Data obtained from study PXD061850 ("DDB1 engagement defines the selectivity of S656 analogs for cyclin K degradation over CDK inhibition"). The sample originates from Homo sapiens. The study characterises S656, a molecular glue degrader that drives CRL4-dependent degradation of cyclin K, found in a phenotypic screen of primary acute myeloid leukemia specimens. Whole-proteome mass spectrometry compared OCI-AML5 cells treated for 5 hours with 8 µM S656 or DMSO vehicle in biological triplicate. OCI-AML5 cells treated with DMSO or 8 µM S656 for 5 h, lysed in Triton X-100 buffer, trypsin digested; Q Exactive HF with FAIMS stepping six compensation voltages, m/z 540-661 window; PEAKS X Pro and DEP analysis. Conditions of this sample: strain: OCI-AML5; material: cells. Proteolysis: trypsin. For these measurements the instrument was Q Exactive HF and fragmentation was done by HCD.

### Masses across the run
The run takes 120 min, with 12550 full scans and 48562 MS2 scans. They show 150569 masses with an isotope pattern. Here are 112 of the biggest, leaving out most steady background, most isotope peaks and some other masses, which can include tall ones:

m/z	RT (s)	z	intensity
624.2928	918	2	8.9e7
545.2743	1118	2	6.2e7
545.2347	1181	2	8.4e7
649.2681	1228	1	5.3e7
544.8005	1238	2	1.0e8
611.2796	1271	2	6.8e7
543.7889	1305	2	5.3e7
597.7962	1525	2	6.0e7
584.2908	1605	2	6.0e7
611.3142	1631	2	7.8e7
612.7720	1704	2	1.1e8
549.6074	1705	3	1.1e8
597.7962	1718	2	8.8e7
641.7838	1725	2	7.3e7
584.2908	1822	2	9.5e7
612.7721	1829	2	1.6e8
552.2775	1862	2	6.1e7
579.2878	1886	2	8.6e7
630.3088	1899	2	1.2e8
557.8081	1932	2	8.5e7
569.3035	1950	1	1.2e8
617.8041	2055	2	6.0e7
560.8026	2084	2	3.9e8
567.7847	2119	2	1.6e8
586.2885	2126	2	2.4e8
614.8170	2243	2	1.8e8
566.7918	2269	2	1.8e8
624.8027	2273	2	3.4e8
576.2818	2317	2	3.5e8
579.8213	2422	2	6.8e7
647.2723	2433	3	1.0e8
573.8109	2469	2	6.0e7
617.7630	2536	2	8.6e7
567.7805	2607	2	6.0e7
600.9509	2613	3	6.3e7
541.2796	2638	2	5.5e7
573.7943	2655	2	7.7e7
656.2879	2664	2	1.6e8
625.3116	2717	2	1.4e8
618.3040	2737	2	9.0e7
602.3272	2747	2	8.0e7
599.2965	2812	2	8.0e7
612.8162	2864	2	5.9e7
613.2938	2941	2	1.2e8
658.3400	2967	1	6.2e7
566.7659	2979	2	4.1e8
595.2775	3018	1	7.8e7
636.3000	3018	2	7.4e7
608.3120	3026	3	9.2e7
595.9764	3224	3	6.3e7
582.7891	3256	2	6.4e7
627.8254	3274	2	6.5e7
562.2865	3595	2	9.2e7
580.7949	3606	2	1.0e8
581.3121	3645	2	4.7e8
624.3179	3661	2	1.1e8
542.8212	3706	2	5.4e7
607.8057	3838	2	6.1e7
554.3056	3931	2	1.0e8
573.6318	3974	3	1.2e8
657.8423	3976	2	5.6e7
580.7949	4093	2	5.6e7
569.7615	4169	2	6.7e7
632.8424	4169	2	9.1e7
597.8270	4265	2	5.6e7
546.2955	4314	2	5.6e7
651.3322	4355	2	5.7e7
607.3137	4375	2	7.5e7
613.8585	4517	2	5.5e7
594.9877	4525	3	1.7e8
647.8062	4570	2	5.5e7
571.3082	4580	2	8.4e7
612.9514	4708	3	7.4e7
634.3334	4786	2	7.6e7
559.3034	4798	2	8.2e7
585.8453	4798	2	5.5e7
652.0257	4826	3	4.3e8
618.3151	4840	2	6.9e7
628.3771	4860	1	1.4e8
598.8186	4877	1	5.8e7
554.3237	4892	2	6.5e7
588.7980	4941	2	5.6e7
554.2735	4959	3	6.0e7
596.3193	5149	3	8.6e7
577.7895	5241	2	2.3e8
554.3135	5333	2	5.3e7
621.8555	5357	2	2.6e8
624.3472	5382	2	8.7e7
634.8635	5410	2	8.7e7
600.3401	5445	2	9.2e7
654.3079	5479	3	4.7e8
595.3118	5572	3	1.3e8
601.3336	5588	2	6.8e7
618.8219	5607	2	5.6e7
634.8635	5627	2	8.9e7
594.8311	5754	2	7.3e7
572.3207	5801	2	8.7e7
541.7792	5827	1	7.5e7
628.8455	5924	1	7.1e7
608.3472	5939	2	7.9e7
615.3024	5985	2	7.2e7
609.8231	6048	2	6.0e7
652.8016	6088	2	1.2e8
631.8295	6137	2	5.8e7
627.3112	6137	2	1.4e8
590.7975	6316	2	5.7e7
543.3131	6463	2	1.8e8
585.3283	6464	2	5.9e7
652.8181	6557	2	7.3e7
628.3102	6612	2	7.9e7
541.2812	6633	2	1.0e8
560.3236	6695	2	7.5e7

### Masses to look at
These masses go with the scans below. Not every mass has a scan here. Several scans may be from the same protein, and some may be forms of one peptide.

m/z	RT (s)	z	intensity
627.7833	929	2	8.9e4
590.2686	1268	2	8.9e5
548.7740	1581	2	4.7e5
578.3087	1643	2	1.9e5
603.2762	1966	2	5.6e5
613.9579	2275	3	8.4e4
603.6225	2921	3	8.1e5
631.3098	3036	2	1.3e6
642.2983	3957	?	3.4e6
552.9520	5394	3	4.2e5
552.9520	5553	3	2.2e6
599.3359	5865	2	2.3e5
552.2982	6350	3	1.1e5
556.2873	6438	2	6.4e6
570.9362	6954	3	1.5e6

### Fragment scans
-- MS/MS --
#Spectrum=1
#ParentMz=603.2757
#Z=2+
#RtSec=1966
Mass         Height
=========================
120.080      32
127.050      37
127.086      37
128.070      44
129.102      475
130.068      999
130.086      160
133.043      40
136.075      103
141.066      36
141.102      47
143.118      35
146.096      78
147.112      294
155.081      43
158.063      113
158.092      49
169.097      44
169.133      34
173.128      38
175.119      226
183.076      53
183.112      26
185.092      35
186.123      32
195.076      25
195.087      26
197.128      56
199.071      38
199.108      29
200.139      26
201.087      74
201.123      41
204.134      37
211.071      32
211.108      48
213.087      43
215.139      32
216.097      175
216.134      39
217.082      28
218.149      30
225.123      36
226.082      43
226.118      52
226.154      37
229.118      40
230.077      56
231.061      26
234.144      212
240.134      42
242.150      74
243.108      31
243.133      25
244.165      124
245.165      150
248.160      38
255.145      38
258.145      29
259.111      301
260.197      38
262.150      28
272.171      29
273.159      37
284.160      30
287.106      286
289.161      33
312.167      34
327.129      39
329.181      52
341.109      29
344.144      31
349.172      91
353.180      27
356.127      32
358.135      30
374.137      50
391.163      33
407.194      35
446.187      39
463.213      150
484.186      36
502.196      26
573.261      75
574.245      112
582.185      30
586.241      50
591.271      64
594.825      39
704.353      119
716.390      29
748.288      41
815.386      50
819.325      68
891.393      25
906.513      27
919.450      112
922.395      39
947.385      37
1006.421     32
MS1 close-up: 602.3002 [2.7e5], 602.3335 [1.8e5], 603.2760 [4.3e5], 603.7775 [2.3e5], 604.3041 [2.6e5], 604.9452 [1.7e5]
Putative peptide: (+26)-MESQLQNDSK, fairly high
Matched peaks: {"y1": 147.112, "y2": 234.144, "y3": 349.172, "y4": 463.213, "y5": 591.271, "y6": 704.353, "y8": 919.450, "b1": 158.063, "b2": 287.106, "b3": 374.137, "b4": 502.196, "y1-H2O": 129.102, "y1-NH3": 130.086, "y2-H2O": 216.134, "y4-NH3": 446.187, "y5-H2O": 573.261, "y5-NH3": 574.245, "y7-NH3": 815.386, "b3-H2O": 356.127, "b4-H2O": 484.186, "a1": 130.068, "a2": 259.111, "int(ES-H2O)": 199.071, "int(SQ)": 216.097, "int(ES)": 217.082, "int(ND)": 230.077, "int(QL)": 242.150, "int(QN)": 243.108, "int(SQL)": 329.181, "int(QND)": 358.135}

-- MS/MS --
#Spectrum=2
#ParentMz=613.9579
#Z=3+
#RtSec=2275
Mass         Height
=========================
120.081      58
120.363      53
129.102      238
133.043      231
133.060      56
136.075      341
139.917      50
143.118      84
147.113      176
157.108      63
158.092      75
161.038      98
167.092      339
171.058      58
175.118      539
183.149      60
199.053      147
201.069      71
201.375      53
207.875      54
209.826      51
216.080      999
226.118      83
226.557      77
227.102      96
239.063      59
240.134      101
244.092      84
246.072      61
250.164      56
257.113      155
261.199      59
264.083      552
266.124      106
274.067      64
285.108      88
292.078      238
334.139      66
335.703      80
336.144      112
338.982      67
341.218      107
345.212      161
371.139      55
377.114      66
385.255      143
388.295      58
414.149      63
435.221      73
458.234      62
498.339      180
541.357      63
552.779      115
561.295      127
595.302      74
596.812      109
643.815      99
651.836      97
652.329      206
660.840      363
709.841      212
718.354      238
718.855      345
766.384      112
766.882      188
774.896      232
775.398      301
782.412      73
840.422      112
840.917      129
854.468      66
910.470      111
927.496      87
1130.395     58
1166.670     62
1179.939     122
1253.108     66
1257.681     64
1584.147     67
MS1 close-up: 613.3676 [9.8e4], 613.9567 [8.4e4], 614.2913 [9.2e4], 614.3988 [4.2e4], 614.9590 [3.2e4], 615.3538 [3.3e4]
Putative peptide: C(cam)MIDQAH(cam)QEERPIR, medium
Matched peaks: {"y1": 175.118, "y3": 385.255, "y4": 541.357, "y5++": 335.703, "y7": 927.496, "y8++": 561.295, "y9++": 596.812, "y10++": 660.840, "y11++": 718.354, "y12++": 774.896, "y13++": 840.422, "b2": 292.078, "y1-H2O": 157.108, "y1-NH3": 158.092, "y6-NH3": 782.412, "y7-NH3": 910.470, "y8-NH3++": 552.779, "y10-H2O++": 651.836, "y10-NH3++": 652.329, "y11-NH3++": 709.841, "y12-NH3++": 766.384, "b2-H2O": 274.067, "a1": 133.043, "a2": 264.083, "y11++ iso1": 718.855, "y12-NH3++ iso1": 766.882, "y12++ iso1": 775.398, "y13++ iso1": 840.917}

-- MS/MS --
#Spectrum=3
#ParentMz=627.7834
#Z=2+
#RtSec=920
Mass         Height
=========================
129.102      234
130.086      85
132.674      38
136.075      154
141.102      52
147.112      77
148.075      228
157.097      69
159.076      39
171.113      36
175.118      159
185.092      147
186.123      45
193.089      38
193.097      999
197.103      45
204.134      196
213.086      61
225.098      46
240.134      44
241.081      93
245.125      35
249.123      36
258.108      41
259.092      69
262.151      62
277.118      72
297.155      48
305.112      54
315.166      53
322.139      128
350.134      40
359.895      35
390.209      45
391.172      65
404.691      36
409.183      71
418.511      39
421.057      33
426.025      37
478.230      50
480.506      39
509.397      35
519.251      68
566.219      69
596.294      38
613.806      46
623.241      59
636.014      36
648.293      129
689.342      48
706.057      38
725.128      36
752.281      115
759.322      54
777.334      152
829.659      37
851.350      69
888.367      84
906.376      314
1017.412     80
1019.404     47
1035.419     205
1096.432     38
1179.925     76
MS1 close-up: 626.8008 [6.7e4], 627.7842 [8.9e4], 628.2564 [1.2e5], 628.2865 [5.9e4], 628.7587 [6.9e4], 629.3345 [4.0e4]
Putative peptide: (+26)-ADSHEGEVAEGK, fairly high
Matched peaks: {"y1": 147.112, "y2": 204.134, "y7": 689.342, "y9++": 478.230, "b2": 213.086, "b5": 566.219, "b6": 623.241, "b7": 752.281, "b8": 851.350, "y1-H2O": 129.102, "y1-NH3": 130.086, "y2-H2O": 186.123, "y3-H2O": 315.166, "a2": 185.092}

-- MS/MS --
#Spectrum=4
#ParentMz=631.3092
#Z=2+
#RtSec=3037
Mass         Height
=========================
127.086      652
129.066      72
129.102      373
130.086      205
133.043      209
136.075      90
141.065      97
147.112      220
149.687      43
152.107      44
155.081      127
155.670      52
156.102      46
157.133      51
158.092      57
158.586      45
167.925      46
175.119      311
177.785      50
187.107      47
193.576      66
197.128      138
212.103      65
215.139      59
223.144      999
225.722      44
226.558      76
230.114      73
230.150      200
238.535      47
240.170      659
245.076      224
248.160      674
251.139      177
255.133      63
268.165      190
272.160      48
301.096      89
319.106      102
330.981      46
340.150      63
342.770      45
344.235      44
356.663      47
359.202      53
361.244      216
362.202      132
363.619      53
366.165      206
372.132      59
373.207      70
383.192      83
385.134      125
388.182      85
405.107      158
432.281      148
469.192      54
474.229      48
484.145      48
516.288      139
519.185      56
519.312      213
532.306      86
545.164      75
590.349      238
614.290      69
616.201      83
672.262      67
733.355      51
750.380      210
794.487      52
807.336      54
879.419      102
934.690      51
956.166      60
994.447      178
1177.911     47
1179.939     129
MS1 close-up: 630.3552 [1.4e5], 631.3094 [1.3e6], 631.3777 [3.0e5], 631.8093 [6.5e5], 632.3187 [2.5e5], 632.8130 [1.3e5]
Putative peptide: (+26)-QLDEC(cam)ASAITK, fairly high
Matched peaks: {"y1": 147.112, "y2": 248.160, "y3": 361.244, "y4": 432.281, "y5": 519.312, "y6": 590.349, "y7": 750.380, "y8": 879.419, "y9": 994.447, "b1": 155.081, "b2": 268.165, "b3": 383.192, "b5": 672.262, "y1-H2O": 129.102, "y1-NH3": 130.086, "y2-H2O": 230.150, "y7-NH3": 733.355, "b2-NH3": 251.139, "b3-NH3": 366.165, "a1": 127.086, "a2": 240.170, "int(IT-H2O)": 197.128, "int(ASA-H2O)": 212.103, "int(IT)": 215.139, "int(ASA)": 230.114, "int(DE)": 245.076, "int(SAI)": 272.160, "int(C(cam)AS-H2O)": 301.096, "int(C(cam)AS)": 319.106, "int(SAIT)": 373.207, "int(DEC(cam))": 405.107, "Imm-C(cam)": 133.043}

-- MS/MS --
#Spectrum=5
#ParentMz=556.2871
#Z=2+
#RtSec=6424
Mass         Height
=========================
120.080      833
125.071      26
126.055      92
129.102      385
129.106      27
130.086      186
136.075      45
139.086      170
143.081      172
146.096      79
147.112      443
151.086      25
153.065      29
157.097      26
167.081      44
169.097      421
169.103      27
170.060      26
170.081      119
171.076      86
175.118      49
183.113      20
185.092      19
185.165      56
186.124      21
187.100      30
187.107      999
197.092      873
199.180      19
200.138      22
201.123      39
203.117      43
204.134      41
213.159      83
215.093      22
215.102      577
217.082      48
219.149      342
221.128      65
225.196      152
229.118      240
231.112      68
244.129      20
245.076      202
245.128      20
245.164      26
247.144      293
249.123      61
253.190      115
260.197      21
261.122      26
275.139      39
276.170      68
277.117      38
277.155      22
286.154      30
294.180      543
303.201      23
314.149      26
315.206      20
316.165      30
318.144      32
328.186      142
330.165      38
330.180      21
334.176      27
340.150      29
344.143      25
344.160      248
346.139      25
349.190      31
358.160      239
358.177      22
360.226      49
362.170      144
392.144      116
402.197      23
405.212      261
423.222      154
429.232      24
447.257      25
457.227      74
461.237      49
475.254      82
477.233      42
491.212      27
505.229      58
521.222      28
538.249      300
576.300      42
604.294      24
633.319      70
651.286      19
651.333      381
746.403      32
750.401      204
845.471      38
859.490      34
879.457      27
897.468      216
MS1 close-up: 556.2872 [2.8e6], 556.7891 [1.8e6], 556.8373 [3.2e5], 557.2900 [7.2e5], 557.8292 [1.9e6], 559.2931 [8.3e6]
Putative peptide: (+26)-STFVLDEFK, fairly high
Matched peaks: {"y1": 147.112, "y2": 294.180, "y3": 423.222, "y4": 538.249, "y5": 651.333, "y6": 750.401, "y7": 897.468, "b2": 215.102, "b3": 362.170, "b4": 461.237, "y1-H2O": 129.102, "y1-NH3": 130.086, "y2-H2O": 276.170, "y2-NH3": 277.155, "y3-H2O": 405.212, "y4-NH3": 521.222, "y5-H2O": 633.319, "y7-H2O": 879.457, "b2-H2O": 197.092, "b3-H2O": 344.160, "a2": 187.107, "a3": 334.176, "int(VL-CO)": 185.165, "int(LD-CO)": 201.123, "int(VL)": 213.159, "int(DE-CO)": 217.082, "int(FV-CO)": 219.149, "int(TF-CO)": 221.128, "int(LD)": 229.118, "int(TF-H2O)": 231.112, "int(DE)": 245.076, "int(FV)": 247.144, "int(TF)": 249.123, "int(EF)": 277.117, "int(VLD)": 328.186, "int(LDE-H2O)": 340.150, "int(LDE)": 358.160, "int(FVL)": 360.226, "int(DEF)": 392.144, "int(VLDE)": 457.227, "int(FVLD)": 475.254, "int(LDEF)": 505.229, "Imm-F": 120.080}

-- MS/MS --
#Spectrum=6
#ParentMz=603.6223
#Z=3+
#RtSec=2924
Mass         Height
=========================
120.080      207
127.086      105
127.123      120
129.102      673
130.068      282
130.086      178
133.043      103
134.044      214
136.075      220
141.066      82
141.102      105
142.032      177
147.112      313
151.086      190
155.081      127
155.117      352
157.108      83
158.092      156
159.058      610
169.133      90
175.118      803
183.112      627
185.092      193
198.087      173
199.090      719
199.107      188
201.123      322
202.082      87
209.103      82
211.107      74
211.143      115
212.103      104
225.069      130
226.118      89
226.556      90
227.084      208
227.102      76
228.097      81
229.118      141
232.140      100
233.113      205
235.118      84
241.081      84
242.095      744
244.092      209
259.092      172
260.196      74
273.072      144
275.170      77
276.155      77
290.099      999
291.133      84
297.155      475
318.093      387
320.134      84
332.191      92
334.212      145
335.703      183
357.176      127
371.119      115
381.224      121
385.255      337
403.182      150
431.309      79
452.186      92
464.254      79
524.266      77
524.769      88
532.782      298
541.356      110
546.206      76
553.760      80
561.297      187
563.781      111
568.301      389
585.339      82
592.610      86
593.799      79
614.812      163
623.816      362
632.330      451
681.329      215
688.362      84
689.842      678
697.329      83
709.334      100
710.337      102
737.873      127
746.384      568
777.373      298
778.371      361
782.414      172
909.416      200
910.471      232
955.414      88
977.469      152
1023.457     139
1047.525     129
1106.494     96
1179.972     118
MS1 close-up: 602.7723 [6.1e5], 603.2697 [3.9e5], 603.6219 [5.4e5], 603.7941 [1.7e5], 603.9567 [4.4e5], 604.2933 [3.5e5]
Putative peptide: (+26)-C(cam)MIDQAHQEERPIR, fairly high
Matched peaks: {"y1": 175.118, "y3": 385.255, "y4": 541.356, "y5++": 335.703, "y7++": 464.254, "y8++": 532.782, "y9++": 568.301, "y10++": 632.330, "y11++": 689.842, "y12++": 746.384, "b2": 318.093, "b4": 546.206, "y1-H2O": 157.108, "y1-NH3": 158.092, "y6-NH3": 782.414, "y7-NH3": 910.471, "y8-NH3": 1047.525, "y8-NH3++": 524.266, "y10-NH3++": 623.816, "y11-NH3++": 681.329, "y12-NH3++": 737.873, "a1": 159.058, "a2": 290.099, "a3": 403.182, "int(IDQ)": 357.176, "int(DQAH)": 452.186, "Imm-C(cam)": 133.043, "y8-NH3++ iso1": 524.769}

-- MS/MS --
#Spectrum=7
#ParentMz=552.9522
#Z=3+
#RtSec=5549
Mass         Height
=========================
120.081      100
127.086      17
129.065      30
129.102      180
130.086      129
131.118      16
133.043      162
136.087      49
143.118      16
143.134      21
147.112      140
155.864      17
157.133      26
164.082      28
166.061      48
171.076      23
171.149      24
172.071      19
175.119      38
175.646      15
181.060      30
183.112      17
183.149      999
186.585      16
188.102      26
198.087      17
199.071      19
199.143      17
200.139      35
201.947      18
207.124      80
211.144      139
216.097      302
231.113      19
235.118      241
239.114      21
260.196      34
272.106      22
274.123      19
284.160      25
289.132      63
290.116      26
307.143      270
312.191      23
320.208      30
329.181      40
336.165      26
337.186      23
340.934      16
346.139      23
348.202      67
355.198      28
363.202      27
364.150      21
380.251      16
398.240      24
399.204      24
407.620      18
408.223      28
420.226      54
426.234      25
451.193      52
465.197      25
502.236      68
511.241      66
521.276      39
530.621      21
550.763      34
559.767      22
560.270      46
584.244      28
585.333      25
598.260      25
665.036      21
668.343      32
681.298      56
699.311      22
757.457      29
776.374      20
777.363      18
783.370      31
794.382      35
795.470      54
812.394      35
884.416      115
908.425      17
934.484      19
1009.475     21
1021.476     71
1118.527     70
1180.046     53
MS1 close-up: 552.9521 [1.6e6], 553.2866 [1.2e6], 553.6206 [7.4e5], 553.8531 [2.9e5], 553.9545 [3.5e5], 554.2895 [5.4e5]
Putative peptide: (+26)-ALTNLPHTDFTLC(cam)K, fairly high
Matched peaks: {"y1": 147.112, "y2": 307.143, "y3": 420.226, "y4": 521.276, "y5": 668.343, "y6": 783.370, "y7": 884.416, "y8": 1021.476, "y8++": 511.241, "y9": 1118.527, "y9++": 559.767, "b2": 211.144, "b3": 312.191, "b4": 426.234, "y1-H2O": 129.102, "y1-NH3": 130.086, "y2-H2O": 289.132, "y2-NH3": 290.116, "y8-H2O++": 502.236, "y9-H2O++": 550.763, "b4-H2O": 408.223, "a2": 183.149, "a4": 398.240, "int(TN-CO)": 188.102, "int(TN-H2O)": 198.087, "int(PH-CO)": 207.124, "int(TN)": 216.097, "int(PH)": 235.118, "int(HT)": 239.114, "int(LC(cam))": 274.123, "int(LTN)": 329.181, "int(PHT)": 336.165, "int(TDF-H2O)": 346.139, "int(LPH)": 348.202, "int(TDF)": 364.150, "int(PHTD)": 451.193, "int(TDFT)": 465.197, "int(PHTDF)": 598.260, "int(PHTDFT)": 699.311, "Imm-F": 120.081, "Imm-C(cam)": 133.043}

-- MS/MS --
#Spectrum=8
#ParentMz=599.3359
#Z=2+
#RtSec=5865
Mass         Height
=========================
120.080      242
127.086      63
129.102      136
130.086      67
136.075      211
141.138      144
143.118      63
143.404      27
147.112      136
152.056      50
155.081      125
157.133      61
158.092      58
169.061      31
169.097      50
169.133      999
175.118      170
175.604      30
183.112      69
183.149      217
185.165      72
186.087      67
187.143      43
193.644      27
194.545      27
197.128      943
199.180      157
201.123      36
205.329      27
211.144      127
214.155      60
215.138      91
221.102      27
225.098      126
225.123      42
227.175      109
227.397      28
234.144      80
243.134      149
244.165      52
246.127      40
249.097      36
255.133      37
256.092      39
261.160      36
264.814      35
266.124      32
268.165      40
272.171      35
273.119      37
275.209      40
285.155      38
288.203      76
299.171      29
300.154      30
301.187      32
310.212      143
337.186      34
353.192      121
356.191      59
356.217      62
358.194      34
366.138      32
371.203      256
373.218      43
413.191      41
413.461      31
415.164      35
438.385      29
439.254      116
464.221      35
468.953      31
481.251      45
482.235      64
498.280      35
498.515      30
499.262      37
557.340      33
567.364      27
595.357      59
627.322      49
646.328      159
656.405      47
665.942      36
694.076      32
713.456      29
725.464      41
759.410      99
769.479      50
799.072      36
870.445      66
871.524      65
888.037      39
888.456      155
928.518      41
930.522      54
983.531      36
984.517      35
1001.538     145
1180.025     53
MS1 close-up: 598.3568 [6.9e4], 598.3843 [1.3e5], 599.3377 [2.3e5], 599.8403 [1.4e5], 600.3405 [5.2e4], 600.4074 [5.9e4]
Putative peptide: (+26)-VALEIFQHSK, fairly high
Matched peaks: {"y1": 147.112, "y2": 234.144, "y3": 371.203, "y4": 499.262, "y5": 646.328, "y6": 759.410, "y7": 888.456, "y8": 1001.538, "b2": 197.128, "b3": 310.212, "b4": 439.254, "y1-H2O": 129.102, "y1-NH3": 130.086, "y3-H2O": 353.192, "y4-H2O": 481.251, "y4-NH3": 482.235, "y7-H2O": 870.445, "y8-H2O": 983.531, "y8-NH3": 984.517, "a2": 169.133, "int(LE-CO)": 215.138, "int(HS)": 225.098, "int(LE-H2O)": 225.123, "int(LE)": 243.134, "int(IF)": 261.160, "int(QH)": 266.124, "int(LEI)": 356.217, "int(FQH)": 413.191, "Imm-F": 120.080}

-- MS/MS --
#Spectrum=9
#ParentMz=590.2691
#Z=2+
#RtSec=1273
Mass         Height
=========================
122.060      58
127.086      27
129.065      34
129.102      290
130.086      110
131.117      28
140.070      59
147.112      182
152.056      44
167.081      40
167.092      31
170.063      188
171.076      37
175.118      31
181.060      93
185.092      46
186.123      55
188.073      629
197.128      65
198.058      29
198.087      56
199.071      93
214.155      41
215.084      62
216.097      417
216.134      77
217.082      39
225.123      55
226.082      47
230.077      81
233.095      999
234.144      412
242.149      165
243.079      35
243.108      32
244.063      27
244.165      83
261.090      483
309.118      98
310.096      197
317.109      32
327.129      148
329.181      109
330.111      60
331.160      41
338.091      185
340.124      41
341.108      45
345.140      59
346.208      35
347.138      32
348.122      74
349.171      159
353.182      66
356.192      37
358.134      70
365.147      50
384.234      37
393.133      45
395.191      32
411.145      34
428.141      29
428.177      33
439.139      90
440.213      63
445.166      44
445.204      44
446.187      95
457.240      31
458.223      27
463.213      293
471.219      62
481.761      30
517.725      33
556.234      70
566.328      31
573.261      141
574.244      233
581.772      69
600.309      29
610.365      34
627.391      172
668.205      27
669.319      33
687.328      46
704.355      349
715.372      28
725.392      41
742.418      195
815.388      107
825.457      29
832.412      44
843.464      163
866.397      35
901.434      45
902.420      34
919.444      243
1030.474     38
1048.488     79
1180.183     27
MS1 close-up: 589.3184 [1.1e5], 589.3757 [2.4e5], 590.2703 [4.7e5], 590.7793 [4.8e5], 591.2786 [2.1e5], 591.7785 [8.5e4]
Relative to scan 1, the neutral mass is about 26.01 Da lighter. The peaks in common include scan 1's y1, y2, y3, y4, y6 and y8. Shifted by that mass: scan 1's b2 to 261.090, b3 to 348.122.
Putative peptide: MESQLQNDSK, high
Matched peaks: {"y1": 147.112, "y2": 234.144, "y3": 349.171, "y4": 463.213, "y6": 704.355, "y7": 832.412, "y8": 919.444, "y9": 1048.488, "b2": 261.090, "b3": 348.122, "y1-H2O": 129.102, "y1-NH3": 130.086, "y2-H2O": 216.134, "y3-H2O": 331.160, "y4-H2O": 445.204, "y4-NH3": 446.187, "y5-H2O": 573.261, "y5-NH3": 574.244, "y6-NH3": 687.328, "y7-NH3": 815.388, "y8-H2O": 901.434, "y8-NH3": 902.420, "y9-H2O": 1030.474, "b2-H2O": 243.079, "b3-H2O": 330.111, "a2": 233.095, "int(SQ-H2O)": 198.087, "int(ES-H2O)": 199.071, "int(QL-CO)": 214.155, "int(SQ)": 216.097, "int(ES)": 217.082, "int(ND)": 230.077, "int(QL)": 242.149, "int(QN)": 243.108, "int(NDS)": 317.109, "int(ESQ-H2O)": 327.129, "int(SQL)": 329.181, "int(ESQ)": 345.140, "int(LQN)": 356.192, "int(QND)": 358.134, "int(QNDS)": 445.166, "int(SQLQ)": 457.240, "int(ESQL)": 458.223, "int(LQND)": 471.219}

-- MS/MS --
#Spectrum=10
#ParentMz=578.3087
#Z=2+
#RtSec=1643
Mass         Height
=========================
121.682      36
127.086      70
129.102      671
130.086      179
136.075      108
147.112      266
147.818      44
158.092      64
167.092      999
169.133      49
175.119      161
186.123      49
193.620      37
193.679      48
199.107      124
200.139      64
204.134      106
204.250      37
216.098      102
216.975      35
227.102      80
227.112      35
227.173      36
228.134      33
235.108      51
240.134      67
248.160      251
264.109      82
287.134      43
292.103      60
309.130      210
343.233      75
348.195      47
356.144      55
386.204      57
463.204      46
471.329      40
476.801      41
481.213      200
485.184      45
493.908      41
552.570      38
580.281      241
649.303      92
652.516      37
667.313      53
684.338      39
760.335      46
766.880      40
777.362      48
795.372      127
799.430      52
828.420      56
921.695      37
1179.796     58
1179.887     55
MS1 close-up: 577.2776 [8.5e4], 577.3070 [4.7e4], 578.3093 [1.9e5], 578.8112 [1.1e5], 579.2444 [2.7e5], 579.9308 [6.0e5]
Putative peptide: (cam)-HNTAVSQLTK, low; or H(cam)NTAVSQLTK, very low
The fragments leave the site open.
Matched peaks (best match): {"y1": 147.112, "y2": 248.160, "b2": 309.130, "b4": 481.213, "b5": 580.281, "b6": 667.313, "b7": 795.372, "y1-H2O": 129.102, "y1-NH3": 130.086, "y3-H2O": 343.233, "b2-NH3": 292.103, "b4-H2O": 463.204, "b6-H2O": 649.303, "b7-H2O": 777.362, "a1": 167.092, "int(NT)": 216.098, "int(NTA)": 287.134, "int(NTAV)": 386.204}

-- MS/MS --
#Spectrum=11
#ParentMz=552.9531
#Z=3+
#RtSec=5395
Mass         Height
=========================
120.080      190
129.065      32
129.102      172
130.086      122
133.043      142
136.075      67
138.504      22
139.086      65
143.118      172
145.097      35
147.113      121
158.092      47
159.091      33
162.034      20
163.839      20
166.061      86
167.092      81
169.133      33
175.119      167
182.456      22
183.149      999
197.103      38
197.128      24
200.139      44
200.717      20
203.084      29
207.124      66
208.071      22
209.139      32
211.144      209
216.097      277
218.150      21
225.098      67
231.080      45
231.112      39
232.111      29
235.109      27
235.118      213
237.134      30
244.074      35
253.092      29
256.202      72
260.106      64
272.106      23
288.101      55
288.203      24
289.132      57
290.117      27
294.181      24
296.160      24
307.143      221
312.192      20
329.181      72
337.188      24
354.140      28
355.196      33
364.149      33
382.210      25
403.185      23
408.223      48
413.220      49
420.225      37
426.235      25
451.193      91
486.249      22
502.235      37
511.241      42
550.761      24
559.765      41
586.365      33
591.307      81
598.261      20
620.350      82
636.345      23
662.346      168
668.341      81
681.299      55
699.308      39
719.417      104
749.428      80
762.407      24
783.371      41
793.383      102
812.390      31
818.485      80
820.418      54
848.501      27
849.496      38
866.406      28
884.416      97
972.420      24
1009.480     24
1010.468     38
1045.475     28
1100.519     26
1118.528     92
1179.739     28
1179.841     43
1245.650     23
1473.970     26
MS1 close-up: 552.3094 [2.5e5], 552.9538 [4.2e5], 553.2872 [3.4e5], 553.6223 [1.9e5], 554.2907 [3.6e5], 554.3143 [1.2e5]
The same precursor as scan 7, but 3 min earlier. Recurring here: that scan's y2, y3, y5, y6, y7, y8++, y9 and y9++.
Putative peptide: (+26)-ALTNLPHTDFTLC(cam)K, fairly high
Matched peaks: {"y1": 147.113, "y2": 307.143, "y3": 420.225, "y5": 668.341, "y6": 783.371, "y7": 884.416, "y8++": 511.241, "y9": 1118.528, "y9++": 559.765, "b2": 211.144, "b3": 312.192, "b4": 426.235, "y1-H2O": 129.102, "y1-NH3": 130.086, "y2-H2O": 289.132, "y2-NH3": 290.117, "y7-H2O": 866.406, "y8-H2O++": 502.235, "y9-H2O": 1100.519, "y9-H2O++": 550.761, "b3-H2O": 294.181, "b4-H2O": 408.223, "b9-H2O++": 486.249, "a2": 183.149, "int(LTN)": 329.181, "int(HTD)": 354.140, "int(TDF)": 364.149, "int(PHTD)": 451.193, "int(PHTDF)": 598.261, "int(PHTDFT)": 699.308, "Imm-F": 120.080, "Imm-C(cam)": 133.043}

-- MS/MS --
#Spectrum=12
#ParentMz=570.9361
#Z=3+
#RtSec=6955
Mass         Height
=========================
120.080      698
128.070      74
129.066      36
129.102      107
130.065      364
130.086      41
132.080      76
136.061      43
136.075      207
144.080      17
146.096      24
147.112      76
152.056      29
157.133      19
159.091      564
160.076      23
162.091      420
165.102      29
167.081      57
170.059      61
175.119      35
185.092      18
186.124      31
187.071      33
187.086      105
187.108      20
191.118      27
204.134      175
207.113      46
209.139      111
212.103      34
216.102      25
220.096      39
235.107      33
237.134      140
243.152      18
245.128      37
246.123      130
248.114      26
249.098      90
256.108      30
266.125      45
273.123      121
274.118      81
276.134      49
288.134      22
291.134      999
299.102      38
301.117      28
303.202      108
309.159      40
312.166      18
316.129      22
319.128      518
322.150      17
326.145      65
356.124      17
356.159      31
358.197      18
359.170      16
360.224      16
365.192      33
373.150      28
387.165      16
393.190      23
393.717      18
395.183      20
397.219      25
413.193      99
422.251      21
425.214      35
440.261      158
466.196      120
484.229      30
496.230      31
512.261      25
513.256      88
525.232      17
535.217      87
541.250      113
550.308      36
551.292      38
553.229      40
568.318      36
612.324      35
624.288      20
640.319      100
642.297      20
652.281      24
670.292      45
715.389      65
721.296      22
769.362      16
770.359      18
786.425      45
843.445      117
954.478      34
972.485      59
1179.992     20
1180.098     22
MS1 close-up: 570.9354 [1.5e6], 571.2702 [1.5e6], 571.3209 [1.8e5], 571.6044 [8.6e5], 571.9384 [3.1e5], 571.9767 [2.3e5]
Putative peptide: (+26)-EYFSWEGAFQHVGK, fairly high
Matched peaks: {"y1": 147.112, "y2": 204.134, "y3": 303.202, "y4": 440.261, "y5": 568.318, "y6": 715.389, "y6++": 358.197, "y7": 786.425, "y7++": 393.717, "y8": 843.445, "y9": 972.485, "b2": 319.128, "b3": 466.196, "b4": 553.229, "y1-H2O": 129.102, "y1-NH3": 130.086, "y2-H2O": 186.124, "y2-NH3": 187.108, "y4-H2O": 422.251, "y5-NH3": 551.292, "y9-H2O": 954.478, "y13-H2O++": 769.362, "b2-H2O": 301.117, "b4-H2O": 535.217, "b5-H2O": 721.296, "a1": 128.070, "a2": 291.134, "a4": 525.232, "int(GA)": 129.066, "int(EG)": 187.071, "int(FS-CO)": 207.113, "int(HV-CO)": 209.139, "int(FS)": 235.107, "int(HV)": 237.134, "int(SW-CO)": 246.123, "int(SW-H2O)": 256.108, "int(QH)": 266.125, "int(SW)": 274.118, "int(FQ)": 276.134, "int(WE-CO)": 288.134, "int(WE)": 316.129, "int(QHV)": 365.192, "int(WEG)": 373.150, "int(FQH)": 413.193, "int(AFQH)": 484.229, "int(FQHV)": 512.261, "Imm-F": 120.080, "Imm-Y": 136.075, "Imm-W": 159.091}

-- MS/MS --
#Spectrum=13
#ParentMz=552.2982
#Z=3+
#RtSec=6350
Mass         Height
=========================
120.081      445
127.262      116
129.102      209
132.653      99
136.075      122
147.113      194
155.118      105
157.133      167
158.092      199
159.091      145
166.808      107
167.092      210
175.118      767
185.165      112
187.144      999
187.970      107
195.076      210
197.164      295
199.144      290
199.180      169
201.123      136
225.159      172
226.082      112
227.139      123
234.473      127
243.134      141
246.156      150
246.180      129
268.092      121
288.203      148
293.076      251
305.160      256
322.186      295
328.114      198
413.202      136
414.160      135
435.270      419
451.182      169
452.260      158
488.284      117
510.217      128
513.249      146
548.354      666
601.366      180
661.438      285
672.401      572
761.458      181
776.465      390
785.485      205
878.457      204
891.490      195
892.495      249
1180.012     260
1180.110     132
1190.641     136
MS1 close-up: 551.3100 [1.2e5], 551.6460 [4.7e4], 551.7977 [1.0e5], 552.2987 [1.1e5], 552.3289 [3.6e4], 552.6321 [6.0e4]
Putative peptide: NPDSITNQIALLEAR, high
Matched peaks: {"y1": 175.118, "y2": 246.156, "y4": 488.284, "y5": 601.366, "y6": 672.401, "y7": 785.485, "b4": 414.160, "y1-NH3": 158.092, "b2-NH3": 195.076, "b5-NH3": 510.217, "int(PDSI)": 413.202}

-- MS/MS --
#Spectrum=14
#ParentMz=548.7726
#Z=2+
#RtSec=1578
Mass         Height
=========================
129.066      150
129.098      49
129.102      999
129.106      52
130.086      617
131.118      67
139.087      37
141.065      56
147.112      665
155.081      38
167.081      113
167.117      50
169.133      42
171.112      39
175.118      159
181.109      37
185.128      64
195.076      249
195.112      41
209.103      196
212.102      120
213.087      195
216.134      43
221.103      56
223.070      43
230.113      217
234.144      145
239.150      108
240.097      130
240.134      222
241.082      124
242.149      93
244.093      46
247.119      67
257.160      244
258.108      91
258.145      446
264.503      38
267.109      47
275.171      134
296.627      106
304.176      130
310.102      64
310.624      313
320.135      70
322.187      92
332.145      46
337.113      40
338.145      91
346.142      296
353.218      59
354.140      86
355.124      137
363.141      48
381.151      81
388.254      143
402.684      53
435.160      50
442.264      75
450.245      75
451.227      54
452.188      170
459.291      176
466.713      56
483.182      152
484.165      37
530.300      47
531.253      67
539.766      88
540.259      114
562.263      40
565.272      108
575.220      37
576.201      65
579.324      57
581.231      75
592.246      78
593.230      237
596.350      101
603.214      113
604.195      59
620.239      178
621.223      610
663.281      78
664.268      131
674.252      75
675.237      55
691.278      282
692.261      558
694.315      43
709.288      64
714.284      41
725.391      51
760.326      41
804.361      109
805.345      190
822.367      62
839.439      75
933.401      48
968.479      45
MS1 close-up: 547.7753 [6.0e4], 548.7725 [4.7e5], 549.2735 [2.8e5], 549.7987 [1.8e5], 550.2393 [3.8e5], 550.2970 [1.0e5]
Putative peptide: QENEHALQK, high
Matched peaks: {"y1": 147.112, "y2": 275.171, "y3": 388.254, "y4": 459.291, "y5": 596.350, "y6": 725.391, "y7": 839.439, "y8": 968.479, "b2": 258.108, "b6": 709.288, "b7": 822.367, "y1-H2O": 129.102, "y1-NH3": 130.086, "y2-H2O": 257.160, "y2-NH3": 258.145, "y4-NH3": 442.264, "y5-NH3": 579.324, "b2-H2O": 240.097, "b2-NH3": 241.082, "b3-H2O": 354.140, "b3-NH3": 355.124, "b4-H2O": 483.182, "b4-NH3": 484.165, "b5-H2O": 620.239, "b5-NH3": 621.223, "b5-H2O++": 310.624, "b6-H2O": 691.278, "b6-NH3": 692.261, "b6-H2O++": 346.142, "b7-H2O": 804.361, "b7-NH3": 805.345, "b7-H2O++": 402.684, "b8-NH3": 933.401, "b8-H2O++": 466.713, "a2": 230.113, "p-H2O++": 539.766, "p-NH3++": 540.259, "int(HA-CO)": 181.109, "int(AL)": 185.128, "int(HA)": 209.103, "int(LQ)": 242.149, "int(EN)": 244.093, "int(EH)": 267.109, "int(EHA-H2O)": 320.135, "int(HAL)": 322.187, "int(EHA)": 338.145, "int(NEH-H2O)": 363.141, "int(NEH)": 381.151, "int(HALQ)": 450.245, "int(EHAL)": 451.227, "int(NEHA)": 452.188}

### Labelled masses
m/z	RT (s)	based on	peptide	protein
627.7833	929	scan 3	(+26)-ADSHEGEVAEGK	DOK1
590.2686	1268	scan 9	MESQLQNDSK	SMC4
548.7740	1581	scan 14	QENEHALQK	SMC4
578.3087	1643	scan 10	(cam)-HNTAVSQLTK (only a guess)	SMC4, if the peptide is right
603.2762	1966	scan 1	(+26)-MESQLQNDSK	SMC4
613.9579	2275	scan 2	C(cam)MIDQAH(cam)QEERPIR (uncertain)	EIF3K, if the peptide is right
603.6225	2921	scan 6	(+26)-C(cam)MIDQAHQEERPIR	EIF3K
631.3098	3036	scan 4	(+26)-QLDEC(cam)ASAITK	SMC4
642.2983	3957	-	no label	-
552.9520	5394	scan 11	(+26)-ALTNLPHTDFTLC(cam)K	EIF3K
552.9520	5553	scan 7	(+26)-ALTNLPHTDFTLC(cam)K	EIF3K
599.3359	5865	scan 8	(+26)-VALEIFQHSK	MRPL39
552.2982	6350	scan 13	NPDSITNQIALLEAR	SMC4
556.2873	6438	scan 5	(+26)-STFVLDEFK	EEF1G
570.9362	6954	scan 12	(+26)-EYFSWEGAFQHVGK	EEF1G

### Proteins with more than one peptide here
- Scans 1, 4, 9, 13 and 14: 4 peptides of Structural maintenance of chromosomes protein 4 (SMC4, Q9NTJ3). These scans cover residues 779-788, 912-922, 1001-1009 and 1068-1082 of its 1288 residues. Scan 10 may belong here too.
- Scans 5 and 12: 2 peptides of Elongation factor 1-gamma (EEF1G, P26641). These scans cover residues 286-294 and 415-428 of its 437 residues.
- Scans 6, 7 and 11: 2 peptides of Eukaryotic translation initiation factor 3 subunit K (EIF3K, Q9UBQ5). These scans cover residues 73-100 of its 218 residues. Scan 2 may belong here too.